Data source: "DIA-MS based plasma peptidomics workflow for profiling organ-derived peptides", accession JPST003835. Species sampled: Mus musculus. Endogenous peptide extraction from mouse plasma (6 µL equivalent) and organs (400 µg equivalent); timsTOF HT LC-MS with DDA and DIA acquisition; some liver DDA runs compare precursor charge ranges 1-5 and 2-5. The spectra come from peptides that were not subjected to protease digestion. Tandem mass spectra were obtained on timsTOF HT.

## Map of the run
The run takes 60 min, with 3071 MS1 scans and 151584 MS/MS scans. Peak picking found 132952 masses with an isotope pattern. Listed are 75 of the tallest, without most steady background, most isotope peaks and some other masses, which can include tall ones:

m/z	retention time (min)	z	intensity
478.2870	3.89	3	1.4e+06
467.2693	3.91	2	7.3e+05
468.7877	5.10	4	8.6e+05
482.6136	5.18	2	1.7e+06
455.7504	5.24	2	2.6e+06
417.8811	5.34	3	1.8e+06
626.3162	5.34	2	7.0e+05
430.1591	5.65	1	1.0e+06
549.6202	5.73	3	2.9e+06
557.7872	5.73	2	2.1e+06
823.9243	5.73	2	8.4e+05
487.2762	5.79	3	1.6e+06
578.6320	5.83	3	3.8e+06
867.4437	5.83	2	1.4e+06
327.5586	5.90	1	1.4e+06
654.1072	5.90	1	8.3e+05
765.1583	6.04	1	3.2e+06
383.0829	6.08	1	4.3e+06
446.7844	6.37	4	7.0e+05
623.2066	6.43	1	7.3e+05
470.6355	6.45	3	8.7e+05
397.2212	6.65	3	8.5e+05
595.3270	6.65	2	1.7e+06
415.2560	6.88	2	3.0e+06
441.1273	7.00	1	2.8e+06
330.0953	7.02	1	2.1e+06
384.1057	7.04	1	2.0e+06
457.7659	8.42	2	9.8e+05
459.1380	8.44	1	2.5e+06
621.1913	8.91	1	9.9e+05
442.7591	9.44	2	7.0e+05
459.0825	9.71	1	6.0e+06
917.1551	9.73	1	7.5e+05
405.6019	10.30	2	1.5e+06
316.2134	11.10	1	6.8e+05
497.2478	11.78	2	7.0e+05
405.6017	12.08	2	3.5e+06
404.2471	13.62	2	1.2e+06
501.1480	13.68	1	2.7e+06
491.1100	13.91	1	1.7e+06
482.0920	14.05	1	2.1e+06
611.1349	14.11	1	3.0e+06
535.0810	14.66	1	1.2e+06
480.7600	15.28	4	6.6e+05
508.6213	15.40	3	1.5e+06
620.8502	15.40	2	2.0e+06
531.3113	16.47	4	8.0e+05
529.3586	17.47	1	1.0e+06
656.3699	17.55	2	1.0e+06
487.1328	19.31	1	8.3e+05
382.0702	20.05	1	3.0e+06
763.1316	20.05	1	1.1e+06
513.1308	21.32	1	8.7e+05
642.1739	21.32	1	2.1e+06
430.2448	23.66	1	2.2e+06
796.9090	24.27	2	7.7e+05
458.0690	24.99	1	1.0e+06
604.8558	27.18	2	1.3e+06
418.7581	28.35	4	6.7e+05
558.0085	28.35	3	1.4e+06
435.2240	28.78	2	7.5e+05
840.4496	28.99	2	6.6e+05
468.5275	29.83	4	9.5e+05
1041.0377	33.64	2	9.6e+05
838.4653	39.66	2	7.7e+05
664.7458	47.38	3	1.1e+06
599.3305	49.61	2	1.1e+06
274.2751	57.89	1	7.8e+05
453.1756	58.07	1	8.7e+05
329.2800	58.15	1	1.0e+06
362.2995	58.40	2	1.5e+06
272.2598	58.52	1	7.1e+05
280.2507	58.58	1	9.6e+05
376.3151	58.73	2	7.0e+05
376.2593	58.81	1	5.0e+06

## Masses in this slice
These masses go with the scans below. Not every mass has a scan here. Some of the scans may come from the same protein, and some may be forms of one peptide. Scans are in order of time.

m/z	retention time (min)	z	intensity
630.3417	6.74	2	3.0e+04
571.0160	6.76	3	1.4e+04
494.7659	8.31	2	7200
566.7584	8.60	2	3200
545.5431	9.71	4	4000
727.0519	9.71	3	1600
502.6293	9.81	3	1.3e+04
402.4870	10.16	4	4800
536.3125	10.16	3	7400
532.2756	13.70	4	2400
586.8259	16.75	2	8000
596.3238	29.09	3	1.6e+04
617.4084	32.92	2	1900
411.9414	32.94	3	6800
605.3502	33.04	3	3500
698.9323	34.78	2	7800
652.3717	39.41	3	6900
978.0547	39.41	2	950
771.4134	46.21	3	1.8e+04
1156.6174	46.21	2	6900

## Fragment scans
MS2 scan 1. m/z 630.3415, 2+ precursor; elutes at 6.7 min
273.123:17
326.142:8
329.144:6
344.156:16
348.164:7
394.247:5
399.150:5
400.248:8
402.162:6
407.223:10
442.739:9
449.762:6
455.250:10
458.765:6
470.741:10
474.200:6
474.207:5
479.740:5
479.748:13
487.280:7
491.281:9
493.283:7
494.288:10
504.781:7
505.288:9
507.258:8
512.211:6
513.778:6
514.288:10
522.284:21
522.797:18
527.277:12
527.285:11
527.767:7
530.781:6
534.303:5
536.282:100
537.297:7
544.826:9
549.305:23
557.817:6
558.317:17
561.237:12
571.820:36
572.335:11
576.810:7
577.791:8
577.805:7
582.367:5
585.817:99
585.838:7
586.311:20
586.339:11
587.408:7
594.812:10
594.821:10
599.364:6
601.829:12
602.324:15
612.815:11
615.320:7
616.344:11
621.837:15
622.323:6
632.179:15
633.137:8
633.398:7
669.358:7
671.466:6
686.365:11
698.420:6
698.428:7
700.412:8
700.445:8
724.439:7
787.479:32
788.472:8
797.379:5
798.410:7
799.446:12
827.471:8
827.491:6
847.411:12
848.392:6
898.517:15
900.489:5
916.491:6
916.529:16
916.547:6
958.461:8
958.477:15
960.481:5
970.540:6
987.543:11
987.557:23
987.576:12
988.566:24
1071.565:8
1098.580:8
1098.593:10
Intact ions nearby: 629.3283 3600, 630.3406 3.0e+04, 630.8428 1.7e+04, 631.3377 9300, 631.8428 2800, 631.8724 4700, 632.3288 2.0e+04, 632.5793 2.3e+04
Shortlist:
1. GSQAESNRKLVA | almost certain, 99%
Source protein: Long-chain fatty acid transport protein 5 (Slc27a5, Q4LDG0)
Labelled peaks: 273.123: b3, 326.142: b4-H2O, 329.144: int(QAE), 344.156: b4, 394.247: y7²⁺, 402.162: int(AESN), 449.762: y8-H2O²⁺, 458.765: y8²⁺, 470.741: b9-H2O²⁺, 479.740: b9²⁺, 494.288: y9²⁺, 527.277: b10-H2O²⁺, 527.767: b10-NH3²⁺, 536.282: b10²⁺, 549.305: y10-H2O²⁺, 558.317: y10²⁺, 576.810: b11-H2O²⁺, 585.817: b11²⁺, 601.829: y11²⁺, 602.324: y11²⁺ iso1, 621.837: precursor-NH3²⁺, 700.445: y6, 787.479: y7, 898.517: y8-H2O, 916.529: y8, 958.477: b9, 970.540: y9-NH3, 987.557: y9, 988.566: y9 iso1, 1071.565: b10, 1098.593: y10-NH3

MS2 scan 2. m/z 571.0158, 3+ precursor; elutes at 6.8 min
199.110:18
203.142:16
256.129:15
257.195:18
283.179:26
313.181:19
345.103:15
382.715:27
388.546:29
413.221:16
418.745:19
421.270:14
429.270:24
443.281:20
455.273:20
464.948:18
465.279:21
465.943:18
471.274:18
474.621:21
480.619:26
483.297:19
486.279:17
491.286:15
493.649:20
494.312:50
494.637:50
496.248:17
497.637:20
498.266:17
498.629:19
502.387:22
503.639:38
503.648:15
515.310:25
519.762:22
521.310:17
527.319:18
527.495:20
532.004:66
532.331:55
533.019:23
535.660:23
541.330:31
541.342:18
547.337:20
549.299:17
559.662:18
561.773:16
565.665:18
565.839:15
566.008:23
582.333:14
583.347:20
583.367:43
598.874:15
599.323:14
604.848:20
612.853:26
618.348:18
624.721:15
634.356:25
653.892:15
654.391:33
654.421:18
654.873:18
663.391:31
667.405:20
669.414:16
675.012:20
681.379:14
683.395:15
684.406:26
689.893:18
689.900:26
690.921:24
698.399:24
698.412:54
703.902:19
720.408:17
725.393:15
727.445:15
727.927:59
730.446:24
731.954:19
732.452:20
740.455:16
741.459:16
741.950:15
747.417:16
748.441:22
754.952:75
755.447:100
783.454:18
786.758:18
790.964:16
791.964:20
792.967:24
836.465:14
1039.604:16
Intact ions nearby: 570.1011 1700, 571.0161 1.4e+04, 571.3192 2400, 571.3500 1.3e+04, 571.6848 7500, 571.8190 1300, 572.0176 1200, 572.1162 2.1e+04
Shortlist:
1. KKGPTAAQAKSKQAILA | almost certain, 98%
Source protein: Endothelial differentiation-related factor 1 (Edf1, Q9JMG1)
Labelled peaks: 203.142: y2, 256.129: int(GPT), 257.195: b2, 283.179: b6-H2O²⁺, 494.312: b5-H2O, 515.310: y5, 583.347: b6, 653.892: b13-H2O²⁺, 654.391: b7, 689.893: b14-NH3²⁺, 698.412: b14²⁺, 727.927: y15²⁺, 730.446: y7, 754.952: b15²⁺, 755.447: b15²⁺ iso1, 783.454: y16-NH3²⁺, 791.964: y16²⁺, 836.465: b9-NH3

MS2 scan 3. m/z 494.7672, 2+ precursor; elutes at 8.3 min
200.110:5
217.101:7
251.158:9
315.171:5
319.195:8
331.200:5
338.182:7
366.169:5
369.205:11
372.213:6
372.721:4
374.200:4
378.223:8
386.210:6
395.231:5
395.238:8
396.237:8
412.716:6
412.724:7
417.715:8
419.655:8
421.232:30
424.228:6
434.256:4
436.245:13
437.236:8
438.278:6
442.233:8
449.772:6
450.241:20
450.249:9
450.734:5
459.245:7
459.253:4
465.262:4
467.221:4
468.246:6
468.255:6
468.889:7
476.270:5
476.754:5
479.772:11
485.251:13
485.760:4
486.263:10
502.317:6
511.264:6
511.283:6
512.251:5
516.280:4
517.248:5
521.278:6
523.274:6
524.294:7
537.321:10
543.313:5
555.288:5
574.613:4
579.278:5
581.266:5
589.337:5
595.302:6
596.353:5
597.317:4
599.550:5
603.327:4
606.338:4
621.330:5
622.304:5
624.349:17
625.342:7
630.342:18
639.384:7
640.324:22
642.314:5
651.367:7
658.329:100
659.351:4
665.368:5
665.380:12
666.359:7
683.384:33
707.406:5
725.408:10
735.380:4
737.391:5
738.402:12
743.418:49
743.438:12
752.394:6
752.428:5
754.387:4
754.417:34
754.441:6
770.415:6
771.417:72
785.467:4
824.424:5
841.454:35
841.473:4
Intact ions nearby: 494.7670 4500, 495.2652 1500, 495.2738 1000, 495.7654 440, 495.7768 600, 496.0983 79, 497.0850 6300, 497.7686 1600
Shortlist:
1. FSAKSHIQA | almost certain, 99%
Source protein: Translocon-associated protein subunit delta (Ssr4, Q62186)
Labelled peaks: 217.101: b2-H2O, 331.200: y3, 338.182: int(SHI), 369.205: y7-NH3²⁺, 386.210: b7²⁺, 412.716: y8-NH3²⁺, 421.232: y8²⁺, 424.228: int(AKSH), 450.241: b8²⁺, 450.249: y4-H2O, 468.255: y4, 485.760: precursor-H2O²⁺, 521.278: b5, 555.288: y5, 640.324: b6-H2O, 658.329: b6, 665.368: y6-H2O, 666.359: y6-NH3, 683.384: y6, 737.391: y7-NH3, 743.418: a7, 754.387: b7-NH3, 754.417: y7, 771.417: b7, 824.424: y8-NH3, 841.454: y8

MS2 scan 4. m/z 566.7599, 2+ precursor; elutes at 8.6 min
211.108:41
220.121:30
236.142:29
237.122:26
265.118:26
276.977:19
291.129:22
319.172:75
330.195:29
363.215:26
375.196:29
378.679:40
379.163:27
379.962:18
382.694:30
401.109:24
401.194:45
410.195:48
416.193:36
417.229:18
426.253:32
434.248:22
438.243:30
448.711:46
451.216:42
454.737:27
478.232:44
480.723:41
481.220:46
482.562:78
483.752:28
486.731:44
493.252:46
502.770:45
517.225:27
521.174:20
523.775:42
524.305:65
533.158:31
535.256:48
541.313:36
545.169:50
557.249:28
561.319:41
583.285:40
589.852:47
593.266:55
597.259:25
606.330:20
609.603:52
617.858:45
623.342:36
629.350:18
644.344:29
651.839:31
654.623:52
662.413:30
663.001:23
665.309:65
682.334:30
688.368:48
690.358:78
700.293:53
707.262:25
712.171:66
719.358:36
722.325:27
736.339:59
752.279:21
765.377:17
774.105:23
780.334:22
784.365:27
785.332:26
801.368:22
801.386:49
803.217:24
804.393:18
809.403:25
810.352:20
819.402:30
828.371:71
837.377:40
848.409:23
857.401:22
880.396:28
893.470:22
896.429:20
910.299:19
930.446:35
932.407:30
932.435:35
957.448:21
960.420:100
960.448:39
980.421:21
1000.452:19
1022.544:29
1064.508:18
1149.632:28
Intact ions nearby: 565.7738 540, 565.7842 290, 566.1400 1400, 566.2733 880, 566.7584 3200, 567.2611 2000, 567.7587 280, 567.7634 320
Shortlist:
1. ATPRYM[Oxidation]TYN | highly likely, 90%
Source protein: 26S proteasome regulatory subunit 7 (Psmc2, P46471)
Labelled peaks: 379.163: y3-H2O, 410.195: b7-H2O²⁺, 426.253: b4, 480.723: y7²⁺, 481.220: y7²⁺ iso1, 707.262: y5, 736.339: b6, 837.377: b7, 960.420: y7, 1000.452: b8

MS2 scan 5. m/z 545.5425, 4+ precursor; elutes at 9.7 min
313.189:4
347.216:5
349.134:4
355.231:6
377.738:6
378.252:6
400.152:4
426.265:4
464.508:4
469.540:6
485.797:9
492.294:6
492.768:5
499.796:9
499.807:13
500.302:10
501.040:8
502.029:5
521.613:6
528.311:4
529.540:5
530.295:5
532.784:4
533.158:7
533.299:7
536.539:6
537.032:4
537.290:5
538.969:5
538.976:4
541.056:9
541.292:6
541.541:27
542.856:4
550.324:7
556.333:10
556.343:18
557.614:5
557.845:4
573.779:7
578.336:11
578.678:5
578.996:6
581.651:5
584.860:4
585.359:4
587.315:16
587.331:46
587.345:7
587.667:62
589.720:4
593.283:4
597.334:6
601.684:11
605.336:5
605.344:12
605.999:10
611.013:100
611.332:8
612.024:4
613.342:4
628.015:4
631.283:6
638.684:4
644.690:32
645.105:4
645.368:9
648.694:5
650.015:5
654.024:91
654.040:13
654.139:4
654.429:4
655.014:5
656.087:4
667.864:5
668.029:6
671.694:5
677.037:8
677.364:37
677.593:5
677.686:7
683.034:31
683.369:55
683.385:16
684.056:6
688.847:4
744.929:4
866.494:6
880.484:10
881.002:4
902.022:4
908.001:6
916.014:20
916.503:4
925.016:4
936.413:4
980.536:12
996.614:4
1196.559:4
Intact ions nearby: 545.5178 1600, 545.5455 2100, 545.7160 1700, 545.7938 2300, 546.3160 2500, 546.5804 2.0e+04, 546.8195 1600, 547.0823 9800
Shortlist:
1. KVRKNQPFLGYRGSQAESN | almost certain, 99%
Source protein: Long-chain fatty acid transport protein 5 (Slc27a5, Q4LDG0)
Labelled peaks: 349.134: y3, 377.738: b6²⁺, 426.265: b7²⁺, 499.796: b8²⁺, 541.292: precursor-NH3⁴⁺, 556.343: b9²⁺, 584.860: b10²⁺, 585.359: b10²⁺ iso1, 587.331: b15³⁺, 587.667: b15³⁺ iso1, 611.013: b16³⁺, 654.024: b17³⁺, 683.034: b18³⁺, 683.369: b18³⁺ iso1, 880.484: b15²⁺, 916.014: b16²⁺, 980.536: b17²⁺

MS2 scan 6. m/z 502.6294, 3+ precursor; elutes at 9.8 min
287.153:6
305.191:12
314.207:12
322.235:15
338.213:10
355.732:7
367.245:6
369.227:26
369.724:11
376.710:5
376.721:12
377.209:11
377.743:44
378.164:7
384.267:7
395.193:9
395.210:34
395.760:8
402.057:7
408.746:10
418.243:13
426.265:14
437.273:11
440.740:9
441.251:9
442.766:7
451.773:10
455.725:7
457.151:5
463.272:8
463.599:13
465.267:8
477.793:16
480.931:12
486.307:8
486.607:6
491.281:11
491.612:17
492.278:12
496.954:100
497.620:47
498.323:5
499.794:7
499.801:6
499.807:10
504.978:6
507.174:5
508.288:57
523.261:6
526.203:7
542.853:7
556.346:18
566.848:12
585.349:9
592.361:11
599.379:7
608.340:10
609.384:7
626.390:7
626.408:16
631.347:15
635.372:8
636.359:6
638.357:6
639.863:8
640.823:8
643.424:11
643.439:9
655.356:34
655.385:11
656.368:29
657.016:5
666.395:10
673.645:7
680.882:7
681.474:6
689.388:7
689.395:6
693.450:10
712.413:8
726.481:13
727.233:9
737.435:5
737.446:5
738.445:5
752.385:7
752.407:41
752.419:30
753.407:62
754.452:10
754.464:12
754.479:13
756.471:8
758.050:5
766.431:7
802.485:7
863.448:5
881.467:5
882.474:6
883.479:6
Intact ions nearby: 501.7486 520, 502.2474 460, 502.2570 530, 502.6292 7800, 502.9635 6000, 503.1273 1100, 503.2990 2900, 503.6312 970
Relative to scan 5, this peptide measures about 673.27 Da lighter. Recurring here: that scan's b6²⁺, b7²⁺, b8²⁺ and b9²⁺.
Shortlist:
1. KVRKNQPFLGYR | almost certain, 99%
Source protein: Long-chain fatty acid transport protein 5 (Slc27a5, Q4LDG0)
Labelled peaks: 305.191: b5-NH3²⁺, 367.245: b3-NH3, 369.227: b6-NH3²⁺, 376.710: y6²⁺, 377.743: b6²⁺, 384.267: b3, 395.210: y3, 426.265: b7²⁺, 440.740: y7²⁺, 491.281: b8-NH3²⁺, 496.954: precursor-NH3³⁺, 499.801: b8²⁺, 508.288: y4, 556.346: b9²⁺, 609.384: b5-NH3, 626.408: b5, 631.347: y10-NH3²⁺, 639.863: y10²⁺, 655.356: y5, 666.395: b11²⁺, 680.882: y11-NH3²⁺, 689.388: y11²⁺, 726.481: a6, 737.446: b6-NH3, 752.407: y6, 754.464: b6, 863.448: y7-NH3

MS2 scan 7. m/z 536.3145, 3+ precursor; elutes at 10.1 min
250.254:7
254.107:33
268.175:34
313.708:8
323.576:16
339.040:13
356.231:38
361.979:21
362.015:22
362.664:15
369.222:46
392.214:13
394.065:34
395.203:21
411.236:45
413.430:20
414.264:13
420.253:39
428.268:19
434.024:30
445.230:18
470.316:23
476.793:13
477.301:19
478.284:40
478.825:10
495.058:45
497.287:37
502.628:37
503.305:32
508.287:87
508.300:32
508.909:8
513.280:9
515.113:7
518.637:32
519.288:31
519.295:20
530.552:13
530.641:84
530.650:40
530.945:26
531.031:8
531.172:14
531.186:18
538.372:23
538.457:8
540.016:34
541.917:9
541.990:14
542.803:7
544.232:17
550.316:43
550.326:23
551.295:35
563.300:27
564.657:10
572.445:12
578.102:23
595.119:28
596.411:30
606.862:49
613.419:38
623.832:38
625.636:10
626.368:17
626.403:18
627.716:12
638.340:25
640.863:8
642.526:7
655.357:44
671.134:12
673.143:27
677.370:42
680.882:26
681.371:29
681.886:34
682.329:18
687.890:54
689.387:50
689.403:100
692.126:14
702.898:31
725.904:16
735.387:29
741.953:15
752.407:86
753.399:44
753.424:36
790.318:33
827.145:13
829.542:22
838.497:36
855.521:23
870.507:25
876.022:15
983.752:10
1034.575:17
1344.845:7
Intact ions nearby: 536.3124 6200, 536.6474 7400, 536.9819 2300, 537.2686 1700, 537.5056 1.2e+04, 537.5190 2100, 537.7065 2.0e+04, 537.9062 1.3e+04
Relative to scan 6, this peptide measures about 101.06 Da heavier. Shared peaks include that scan's y3, y4, y5, y6 and y11²⁺. Shifted by that mass, divided by the ion's charge: scan 6's b6 to 855.521 (b7 here), b6²⁺ to 428.268 (b7²⁺ here), b7²⁺ to 476.793 (b8²⁺ here), b8²⁺ to 550.326 (b9²⁺ here), b9²⁺ to 606.862 (b10²⁺ here).
Shortlist:
1. TKVRKNQPFLGYR | almost certain, 99%
Source protein: Long-chain fatty acid transport protein 5 (Slc27a5, Q4LDG0)
Labelled peaks: 395.203: y3, 428.268: b7²⁺, 476.793: b8²⁺, 502.628: y12³⁺, 508.287: y4, 530.641: precursor-NH3³⁺, 550.326: b9²⁺, 606.862: b10²⁺, 613.419: b5, 626.368: b11-H2O²⁺, 638.340: y5-NH3, 655.357: y5, 680.882: y11-NH3²⁺, 689.387: y11²⁺, 735.387: y6-NH3, 752.407: y6, 838.497: b7-NH3, 855.521: b7

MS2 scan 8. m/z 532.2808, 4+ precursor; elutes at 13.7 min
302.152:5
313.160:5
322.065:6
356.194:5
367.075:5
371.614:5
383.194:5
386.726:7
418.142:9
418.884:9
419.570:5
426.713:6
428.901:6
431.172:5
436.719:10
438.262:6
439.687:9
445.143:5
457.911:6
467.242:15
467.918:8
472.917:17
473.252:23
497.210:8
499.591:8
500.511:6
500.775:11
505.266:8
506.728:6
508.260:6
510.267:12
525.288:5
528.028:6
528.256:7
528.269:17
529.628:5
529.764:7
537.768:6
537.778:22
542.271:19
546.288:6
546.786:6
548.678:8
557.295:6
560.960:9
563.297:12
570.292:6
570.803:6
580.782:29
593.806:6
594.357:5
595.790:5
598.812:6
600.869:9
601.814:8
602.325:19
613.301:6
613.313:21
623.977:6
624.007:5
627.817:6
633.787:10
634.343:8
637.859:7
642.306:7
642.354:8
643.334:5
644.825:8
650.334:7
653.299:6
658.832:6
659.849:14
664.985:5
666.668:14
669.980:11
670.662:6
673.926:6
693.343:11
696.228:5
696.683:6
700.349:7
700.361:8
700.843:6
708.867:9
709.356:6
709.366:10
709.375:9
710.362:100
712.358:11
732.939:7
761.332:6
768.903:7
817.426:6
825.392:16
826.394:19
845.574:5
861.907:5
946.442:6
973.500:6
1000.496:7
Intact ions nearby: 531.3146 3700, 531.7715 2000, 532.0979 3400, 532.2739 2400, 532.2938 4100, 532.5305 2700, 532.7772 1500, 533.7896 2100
Shortlist:
1. KKNNRFNDGKVDPAGRYF | highly likely, 90%
Source protein: Regucalcin (Rgn, Q64374)
Labelled peaks: 383.194: int(VDPA), 467.242: y3-H2O, 472.917: b12³⁺, 473.252: b12³⁺ iso1, 505.266: b13³⁺, 528.028: precursor-NH3⁴⁺, 537.778: b9²⁺, 542.271: y4, 546.288: y10-H2O²⁺, 546.786: y10-NH3²⁺, 601.814: b10²⁺, 613.313: y5, 623.977: y16³⁺, 642.354: b11-H2O²⁺, 666.668: y17³⁺, 693.343: y6-NH3, 700.361: b12-NH3²⁺, 708.867: b12²⁺, 709.366: precursor³⁺, 710.362: y6, 825.392: y7, 1000.496: b8-NH3

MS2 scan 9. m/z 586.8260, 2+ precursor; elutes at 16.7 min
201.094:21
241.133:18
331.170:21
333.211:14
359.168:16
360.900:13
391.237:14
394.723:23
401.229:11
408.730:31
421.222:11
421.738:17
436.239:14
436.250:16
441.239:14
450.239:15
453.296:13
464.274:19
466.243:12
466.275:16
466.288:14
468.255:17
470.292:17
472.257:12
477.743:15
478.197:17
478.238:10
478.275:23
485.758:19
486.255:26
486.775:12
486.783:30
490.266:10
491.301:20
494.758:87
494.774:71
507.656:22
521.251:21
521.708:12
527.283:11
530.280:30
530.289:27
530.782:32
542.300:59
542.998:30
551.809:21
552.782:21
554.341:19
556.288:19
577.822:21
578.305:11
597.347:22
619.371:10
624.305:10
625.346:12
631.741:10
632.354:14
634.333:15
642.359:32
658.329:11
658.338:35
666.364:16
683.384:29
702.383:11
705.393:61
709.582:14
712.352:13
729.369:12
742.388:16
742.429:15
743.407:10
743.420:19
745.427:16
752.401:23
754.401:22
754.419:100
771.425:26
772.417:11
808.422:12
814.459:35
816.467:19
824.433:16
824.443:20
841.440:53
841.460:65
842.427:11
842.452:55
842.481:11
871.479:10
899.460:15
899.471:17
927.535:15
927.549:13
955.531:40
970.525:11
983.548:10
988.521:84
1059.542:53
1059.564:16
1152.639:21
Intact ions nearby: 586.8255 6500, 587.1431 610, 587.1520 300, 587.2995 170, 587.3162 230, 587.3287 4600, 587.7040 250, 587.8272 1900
Relative to scan 3, this peptide measures about 184.12 Da heavier. The peaks in common include scan 3's y4, y6, y7, y8 and y8²⁺. Shifted by that mass, divided by the ion's charge: that scan's b5 to 705.393 (b7 here), b6 to 842.452 (b8 here), b7 to 955.531 (b9 here), b7²⁺ to 478.275 (b9²⁺ here), b8²⁺ to 542.300 (b10²⁺ here).
Shortlist:
1. LAFSAKSHIQA | almost certain, 99%
Source protein: Translocon-associated protein subunit delta (Ssr4, Q62186)
Labelled peaks: 421.222: y8²⁺, 421.738: b8²⁺, 466.243: int(SHIQ), 466.275: int(KSHI), 468.255: y4, 472.257: b5-H2O, 478.275: b9²⁺, 485.758: y9-H2O²⁺, 486.255: y9-NH3²⁺, 490.266: b5, 494.758: y9²⁺, 530.280: y10²⁺, 530.782: y10²⁺ iso1, 542.300: b10²⁺, 577.822: precursor-H2O²⁺, 578.305: precursor-NH3²⁺, 666.364: y6-NH3, 683.384: y6, 705.393: b7, 754.419: y7, 814.459: a8, 824.433: y8-NH3, 824.443: b8-H2O, 841.460: y8, 842.452: b8, 927.535: a9, 955.531: b9, 970.525: y9-H2O, 988.521: y9, 1059.564: y10

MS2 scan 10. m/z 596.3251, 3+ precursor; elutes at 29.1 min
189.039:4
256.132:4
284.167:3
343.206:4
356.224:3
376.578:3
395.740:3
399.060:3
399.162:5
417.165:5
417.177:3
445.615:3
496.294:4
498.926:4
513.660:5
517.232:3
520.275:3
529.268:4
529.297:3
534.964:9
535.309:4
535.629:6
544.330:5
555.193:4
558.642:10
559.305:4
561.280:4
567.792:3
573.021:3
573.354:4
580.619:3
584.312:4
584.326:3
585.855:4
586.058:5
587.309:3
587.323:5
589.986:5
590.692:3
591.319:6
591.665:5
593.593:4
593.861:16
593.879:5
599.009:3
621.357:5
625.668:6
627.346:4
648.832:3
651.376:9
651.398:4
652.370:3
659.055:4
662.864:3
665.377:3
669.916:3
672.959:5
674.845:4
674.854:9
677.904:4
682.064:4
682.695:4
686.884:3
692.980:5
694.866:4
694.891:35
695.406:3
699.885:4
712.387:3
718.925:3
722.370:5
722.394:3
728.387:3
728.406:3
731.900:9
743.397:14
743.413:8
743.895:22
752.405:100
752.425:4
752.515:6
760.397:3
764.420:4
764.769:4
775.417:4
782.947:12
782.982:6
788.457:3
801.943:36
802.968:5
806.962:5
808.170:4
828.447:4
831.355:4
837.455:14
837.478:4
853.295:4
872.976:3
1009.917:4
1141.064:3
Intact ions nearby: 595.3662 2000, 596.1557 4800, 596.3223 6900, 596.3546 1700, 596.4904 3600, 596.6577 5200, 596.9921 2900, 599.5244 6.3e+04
Shortlist:
1. [Acetyl]-AAVDSDVVSLPRGRFR | almost certain, 99%
Source protein: Speckle targeted PIP5K1A-regulated poly(A) polymerase (Tut1, Q8R3F9)
Labelled peaks: 417.165: int(VDSD), 534.964: y14³⁺, 535.309: y4, 544.330: y9²⁺, 558.642: y15³⁺, 593.861: y10²⁺, 651.376: y11²⁺, 694.891: y12²⁺, 743.397: y13-H2O²⁺, 743.895: y13-NH3²⁺, 752.405: y13²⁺, 788.457: y6, 801.943: y14²⁺, 828.447: y15-H2O²⁺, 837.455: y15²⁺

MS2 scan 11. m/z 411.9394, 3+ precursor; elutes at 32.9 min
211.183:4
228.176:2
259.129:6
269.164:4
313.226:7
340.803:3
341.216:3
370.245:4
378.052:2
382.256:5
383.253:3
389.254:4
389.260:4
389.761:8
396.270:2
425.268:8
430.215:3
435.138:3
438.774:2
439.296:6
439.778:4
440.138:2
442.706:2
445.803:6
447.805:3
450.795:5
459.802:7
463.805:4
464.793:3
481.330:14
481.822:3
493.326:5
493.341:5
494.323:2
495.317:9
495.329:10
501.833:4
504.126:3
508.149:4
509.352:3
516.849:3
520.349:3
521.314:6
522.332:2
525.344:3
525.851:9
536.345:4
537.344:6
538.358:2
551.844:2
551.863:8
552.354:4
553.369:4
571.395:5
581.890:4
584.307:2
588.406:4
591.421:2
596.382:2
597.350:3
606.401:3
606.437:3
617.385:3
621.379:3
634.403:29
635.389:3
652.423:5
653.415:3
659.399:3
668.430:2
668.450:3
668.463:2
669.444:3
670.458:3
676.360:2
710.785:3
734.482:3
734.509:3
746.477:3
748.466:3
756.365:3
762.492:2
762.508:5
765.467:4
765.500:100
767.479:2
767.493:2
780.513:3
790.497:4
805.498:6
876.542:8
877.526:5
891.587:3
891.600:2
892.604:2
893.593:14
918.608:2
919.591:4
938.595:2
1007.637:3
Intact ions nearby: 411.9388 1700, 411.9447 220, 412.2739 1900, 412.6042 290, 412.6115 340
Shortlist:
1. AIGVKPPRGILL | almost certain, 99%
Source protein: Transitional endoplasmic reticulum ATPase (Vcp, Q01853)
Labelled peaks: 313.226: a4, 341.216: b4, 383.253: y7²⁺, 438.774: b9²⁺, 495.317: b10²⁺, 525.344: y10²⁺, 551.863: b11²⁺, 571.395: y5, 581.890: y11²⁺, 634.403: int(PPRGIL), 668.450: y6, 748.466: y7-NH3, 765.500: y7, 876.542: b9, 893.593: y8

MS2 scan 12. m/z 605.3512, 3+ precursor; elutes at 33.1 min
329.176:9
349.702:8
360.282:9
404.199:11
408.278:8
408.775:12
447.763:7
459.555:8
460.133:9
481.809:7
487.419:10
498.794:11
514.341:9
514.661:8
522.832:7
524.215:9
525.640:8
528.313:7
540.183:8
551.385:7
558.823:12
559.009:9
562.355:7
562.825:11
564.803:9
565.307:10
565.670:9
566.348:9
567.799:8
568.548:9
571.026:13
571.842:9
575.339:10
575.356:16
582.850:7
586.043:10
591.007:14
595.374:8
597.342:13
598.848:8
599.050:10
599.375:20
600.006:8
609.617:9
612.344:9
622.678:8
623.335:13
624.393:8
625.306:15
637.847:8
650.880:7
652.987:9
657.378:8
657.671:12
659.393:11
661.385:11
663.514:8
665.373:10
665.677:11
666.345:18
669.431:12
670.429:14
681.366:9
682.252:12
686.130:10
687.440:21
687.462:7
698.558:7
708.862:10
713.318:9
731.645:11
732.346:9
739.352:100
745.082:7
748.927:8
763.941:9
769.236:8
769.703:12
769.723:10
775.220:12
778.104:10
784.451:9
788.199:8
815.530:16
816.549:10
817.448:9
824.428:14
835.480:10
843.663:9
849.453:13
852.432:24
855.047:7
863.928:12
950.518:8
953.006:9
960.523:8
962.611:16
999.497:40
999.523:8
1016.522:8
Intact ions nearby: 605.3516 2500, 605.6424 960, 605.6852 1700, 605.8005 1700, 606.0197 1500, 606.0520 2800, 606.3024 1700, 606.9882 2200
Shortlist:
1. RQPDAGNIFKITGLGVK | highly likely, 90%
Source protein: Regucalcin (Rgn, Q64374)
Labelled peaks: 408.278: y8²⁺, 481.809: y9²⁺, 595.374: y11²⁺, 625.306: b6, 650.880: y13-NH3²⁺, 659.393: y13²⁺, 669.431: y7-H2O, 687.440: y7, 739.352: b7, 815.530: y8, 852.432: b8, 962.611: y9, 999.497: b9

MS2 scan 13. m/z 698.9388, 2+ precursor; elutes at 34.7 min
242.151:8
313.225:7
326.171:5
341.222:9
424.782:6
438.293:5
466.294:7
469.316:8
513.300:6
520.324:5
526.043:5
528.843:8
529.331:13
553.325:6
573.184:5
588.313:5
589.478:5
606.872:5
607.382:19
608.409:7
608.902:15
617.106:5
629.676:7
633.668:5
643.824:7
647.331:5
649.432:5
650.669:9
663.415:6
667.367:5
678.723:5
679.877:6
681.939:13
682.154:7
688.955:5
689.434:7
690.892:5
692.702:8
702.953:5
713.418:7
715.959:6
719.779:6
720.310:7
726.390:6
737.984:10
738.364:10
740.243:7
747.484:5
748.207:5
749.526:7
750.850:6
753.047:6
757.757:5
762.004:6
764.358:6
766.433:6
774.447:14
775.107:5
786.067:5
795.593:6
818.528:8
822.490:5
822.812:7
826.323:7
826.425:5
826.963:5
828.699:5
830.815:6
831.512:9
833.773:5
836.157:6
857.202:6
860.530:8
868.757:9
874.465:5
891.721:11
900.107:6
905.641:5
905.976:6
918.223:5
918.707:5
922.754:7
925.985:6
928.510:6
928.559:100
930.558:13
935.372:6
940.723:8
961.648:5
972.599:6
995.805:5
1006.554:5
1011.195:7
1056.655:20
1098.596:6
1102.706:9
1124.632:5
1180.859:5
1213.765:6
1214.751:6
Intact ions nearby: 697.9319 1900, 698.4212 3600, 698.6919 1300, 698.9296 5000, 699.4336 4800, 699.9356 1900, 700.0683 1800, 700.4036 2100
Relative to scan 11, this peptide measures about 163.07 Da heavier. Shared peaks include scan 11's b4. Shifted by that mass, divided by the ion's charge: that scan's y6 to 831.512 (y7 here), y7 to 928.559 (y8 here), y8 to 1056.655 (y9 here), y10²⁺ to 606.872 (y11²⁺ here).
Shortlist:
1. AIGVKPPRGILLY | almost certain, 99%
Source protein: Transitional endoplasmic reticulum ATPase (Vcp, Q01853)
Labelled peaks: 242.151: b3, 313.225: a4, 341.222: b4, 469.316: b5, 520.324: y9-NH3²⁺, 606.872: y11²⁺, 608.409: b12²⁺, 663.415: b7, 831.512: y7, 928.559: y8, 972.599: b10-NH3, 1056.655: y9, 1102.706: b11

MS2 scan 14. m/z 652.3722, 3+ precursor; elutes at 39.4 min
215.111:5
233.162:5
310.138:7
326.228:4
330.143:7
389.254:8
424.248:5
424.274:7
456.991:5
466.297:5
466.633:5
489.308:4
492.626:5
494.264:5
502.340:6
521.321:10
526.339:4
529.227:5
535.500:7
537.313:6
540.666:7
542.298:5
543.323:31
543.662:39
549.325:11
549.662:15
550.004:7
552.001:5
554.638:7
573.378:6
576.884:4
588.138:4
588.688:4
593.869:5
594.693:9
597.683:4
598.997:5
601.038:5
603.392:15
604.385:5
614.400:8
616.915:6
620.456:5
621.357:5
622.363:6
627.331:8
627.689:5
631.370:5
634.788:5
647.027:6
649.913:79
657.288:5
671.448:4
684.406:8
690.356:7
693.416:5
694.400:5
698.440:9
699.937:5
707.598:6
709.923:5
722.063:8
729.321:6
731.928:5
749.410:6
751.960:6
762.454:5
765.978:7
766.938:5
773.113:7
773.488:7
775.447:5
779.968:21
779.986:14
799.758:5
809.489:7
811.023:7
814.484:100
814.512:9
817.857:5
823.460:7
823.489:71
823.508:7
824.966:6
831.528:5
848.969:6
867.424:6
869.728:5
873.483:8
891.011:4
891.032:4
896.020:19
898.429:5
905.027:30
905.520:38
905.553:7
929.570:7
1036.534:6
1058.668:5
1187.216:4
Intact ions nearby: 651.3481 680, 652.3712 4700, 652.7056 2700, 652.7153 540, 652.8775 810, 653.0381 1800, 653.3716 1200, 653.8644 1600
Shortlist:
1. IFKITGLGVKGIAPYSYAG | almost certain, 99%
Source protein: Regucalcin (Rgn, Q64374)
Labelled peaks: 233.162: a2, 310.138: y3, 389.254: b3, 502.340: b4, 603.392: b5, 614.400: b12²⁺, 649.913: b13²⁺, 657.288: y6, 698.440: b14²⁺, 773.488: b7, 779.968: b15²⁺, 814.484: b16-H2O²⁺, 823.489: b16²⁺, 896.020: b17-H2O²⁺, 898.429: y9, 905.027: b17²⁺, 929.570: b9

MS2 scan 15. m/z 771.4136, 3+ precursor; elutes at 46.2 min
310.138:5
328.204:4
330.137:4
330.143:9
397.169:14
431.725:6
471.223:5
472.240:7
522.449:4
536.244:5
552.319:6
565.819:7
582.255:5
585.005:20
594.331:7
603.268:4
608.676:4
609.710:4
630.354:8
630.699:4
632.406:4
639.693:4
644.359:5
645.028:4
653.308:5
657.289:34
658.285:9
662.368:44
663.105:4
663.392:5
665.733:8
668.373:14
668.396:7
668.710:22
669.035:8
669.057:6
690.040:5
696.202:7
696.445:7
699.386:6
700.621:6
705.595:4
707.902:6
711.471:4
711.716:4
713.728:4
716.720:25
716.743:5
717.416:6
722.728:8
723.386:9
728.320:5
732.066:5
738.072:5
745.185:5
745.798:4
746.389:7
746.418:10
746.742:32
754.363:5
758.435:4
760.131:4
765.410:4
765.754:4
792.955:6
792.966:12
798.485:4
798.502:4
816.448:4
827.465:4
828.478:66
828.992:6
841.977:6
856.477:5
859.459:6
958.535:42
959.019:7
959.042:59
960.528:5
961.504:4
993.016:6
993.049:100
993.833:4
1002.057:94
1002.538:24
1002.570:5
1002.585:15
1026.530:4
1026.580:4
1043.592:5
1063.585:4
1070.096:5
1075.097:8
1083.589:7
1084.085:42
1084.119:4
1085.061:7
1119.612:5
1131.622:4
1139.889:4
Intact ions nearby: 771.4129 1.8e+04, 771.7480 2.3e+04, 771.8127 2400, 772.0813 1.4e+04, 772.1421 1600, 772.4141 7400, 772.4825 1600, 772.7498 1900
Against scan 14, this peptide measures about 357.12 Da heavier. The peaks in common include scan 14's y3 and y6. Shifted by that mass, divided by the ion's charge: that scan's b3 to 746.389 (b7 here), b4 to 859.459 (b8 here), b5 to 960.528 (b9 here), b12²⁺ to 792.955 (b16²⁺ here), b13²⁺ to 828.478 (b17²⁺ here).
Shortlist:
1. DAGNIFKITGLGVKGIAPYSYAG | almost certain, 99%
Source protein: Regucalcin (Rgn, Q64374)
Labelled peaks: 310.138: y3, 397.169: y4, 471.223: b5, 472.240: b9-NH3²⁺, 565.819: b11²⁺, 582.255: int(PYSYA), 594.331: b12²⁺, 657.289: y6, 699.386: b14-NH3²⁺, 707.902: b14²⁺, 728.320: y7, 746.389: b7, 765.410: precursor-H2O³⁺, 765.754: precursor-NH3³⁺, 792.955: b16²⁺, 828.478: b17²⁺, 859.459: b8, 958.535: b19²⁺, 959.042: b19²⁺ iso1, 960.528: b9, 993.049: b20-H2O²⁺, 1002.057: b20²⁺, 1026.530: y10, 1026.580: y20-NH3²⁺, 1063.585: y21²⁺, 1083.589: b21²⁺

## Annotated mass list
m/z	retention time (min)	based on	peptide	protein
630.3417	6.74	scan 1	GSQAESNRKLVA	Slc27a5
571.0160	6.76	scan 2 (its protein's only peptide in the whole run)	KKGPTAAQAKSKQAILA	Edf1 (rests on one peptide)
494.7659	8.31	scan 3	FSAKSHIQA	Ssr4
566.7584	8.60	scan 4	ATPRYM[Oxidation]TYN	Psmc2
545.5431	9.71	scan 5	KVRKNQPFLGYRGSQAESN	Slc27a5
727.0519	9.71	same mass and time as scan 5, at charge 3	KVRKNQPFLGYRGSQAESN	Slc27a5
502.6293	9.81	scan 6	KVRKNQPFLGYR	Slc27a5
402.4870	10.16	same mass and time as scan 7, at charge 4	TKVRKNQPFLGYR	Slc27a5
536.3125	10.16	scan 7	TKVRKNQPFLGYR	Slc27a5
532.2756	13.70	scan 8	KKNNRFNDGKVDPAGRYF	Rgn
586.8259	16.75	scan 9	LAFSAKSHIQA	Ssr4
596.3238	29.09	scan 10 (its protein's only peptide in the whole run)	[Acetyl]-AAVDSDVVSLPRGRFR	Tut1 (rests on one peptide)
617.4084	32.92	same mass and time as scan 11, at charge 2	AIGVKPPRGILL	Vcp
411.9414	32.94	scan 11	AIGVKPPRGILL	Vcp
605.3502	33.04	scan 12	RQPDAGNIFKITGLGVK	Rgn
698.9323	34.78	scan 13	AIGVKPPRGILLY	Vcp
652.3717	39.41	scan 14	IFKITGLGVKGIAPYSYAG	Rgn
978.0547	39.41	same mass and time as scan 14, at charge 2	IFKITGLGVKGIAPYSYAG	Rgn
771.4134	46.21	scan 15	DAGNIFKITGLGVKGIAPYSYAG	Rgn
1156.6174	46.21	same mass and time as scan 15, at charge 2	DAGNIFKITGLGVKGIAPYSYAG	Rgn

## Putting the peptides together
- Scans 1, 5, 6 and 7: 4 peptides of Long-chain fatty acid transport protein 5 (Slc27a5, Q4LDG0). These scans cover residues 496-520 of its 689 residues.
- Scans 3 and 9: 2 peptides of Translocon-associated protein subunit delta (Ssr4, Q62186). These scans cover residues 162-172 of its 172 residues.
- Scans 8, 12, 14 and 15: 4 peptides of Regucalcin (Rgn, Q64374). These scans cover residues 97-114 and 274-299 of its 299 residues.
- Scans 11 and 13: 2 peptides of Transitional endoplasmic reticulum ATPase (Vcp, Q01853). These scans cover residues 232-244 of its 806 residues.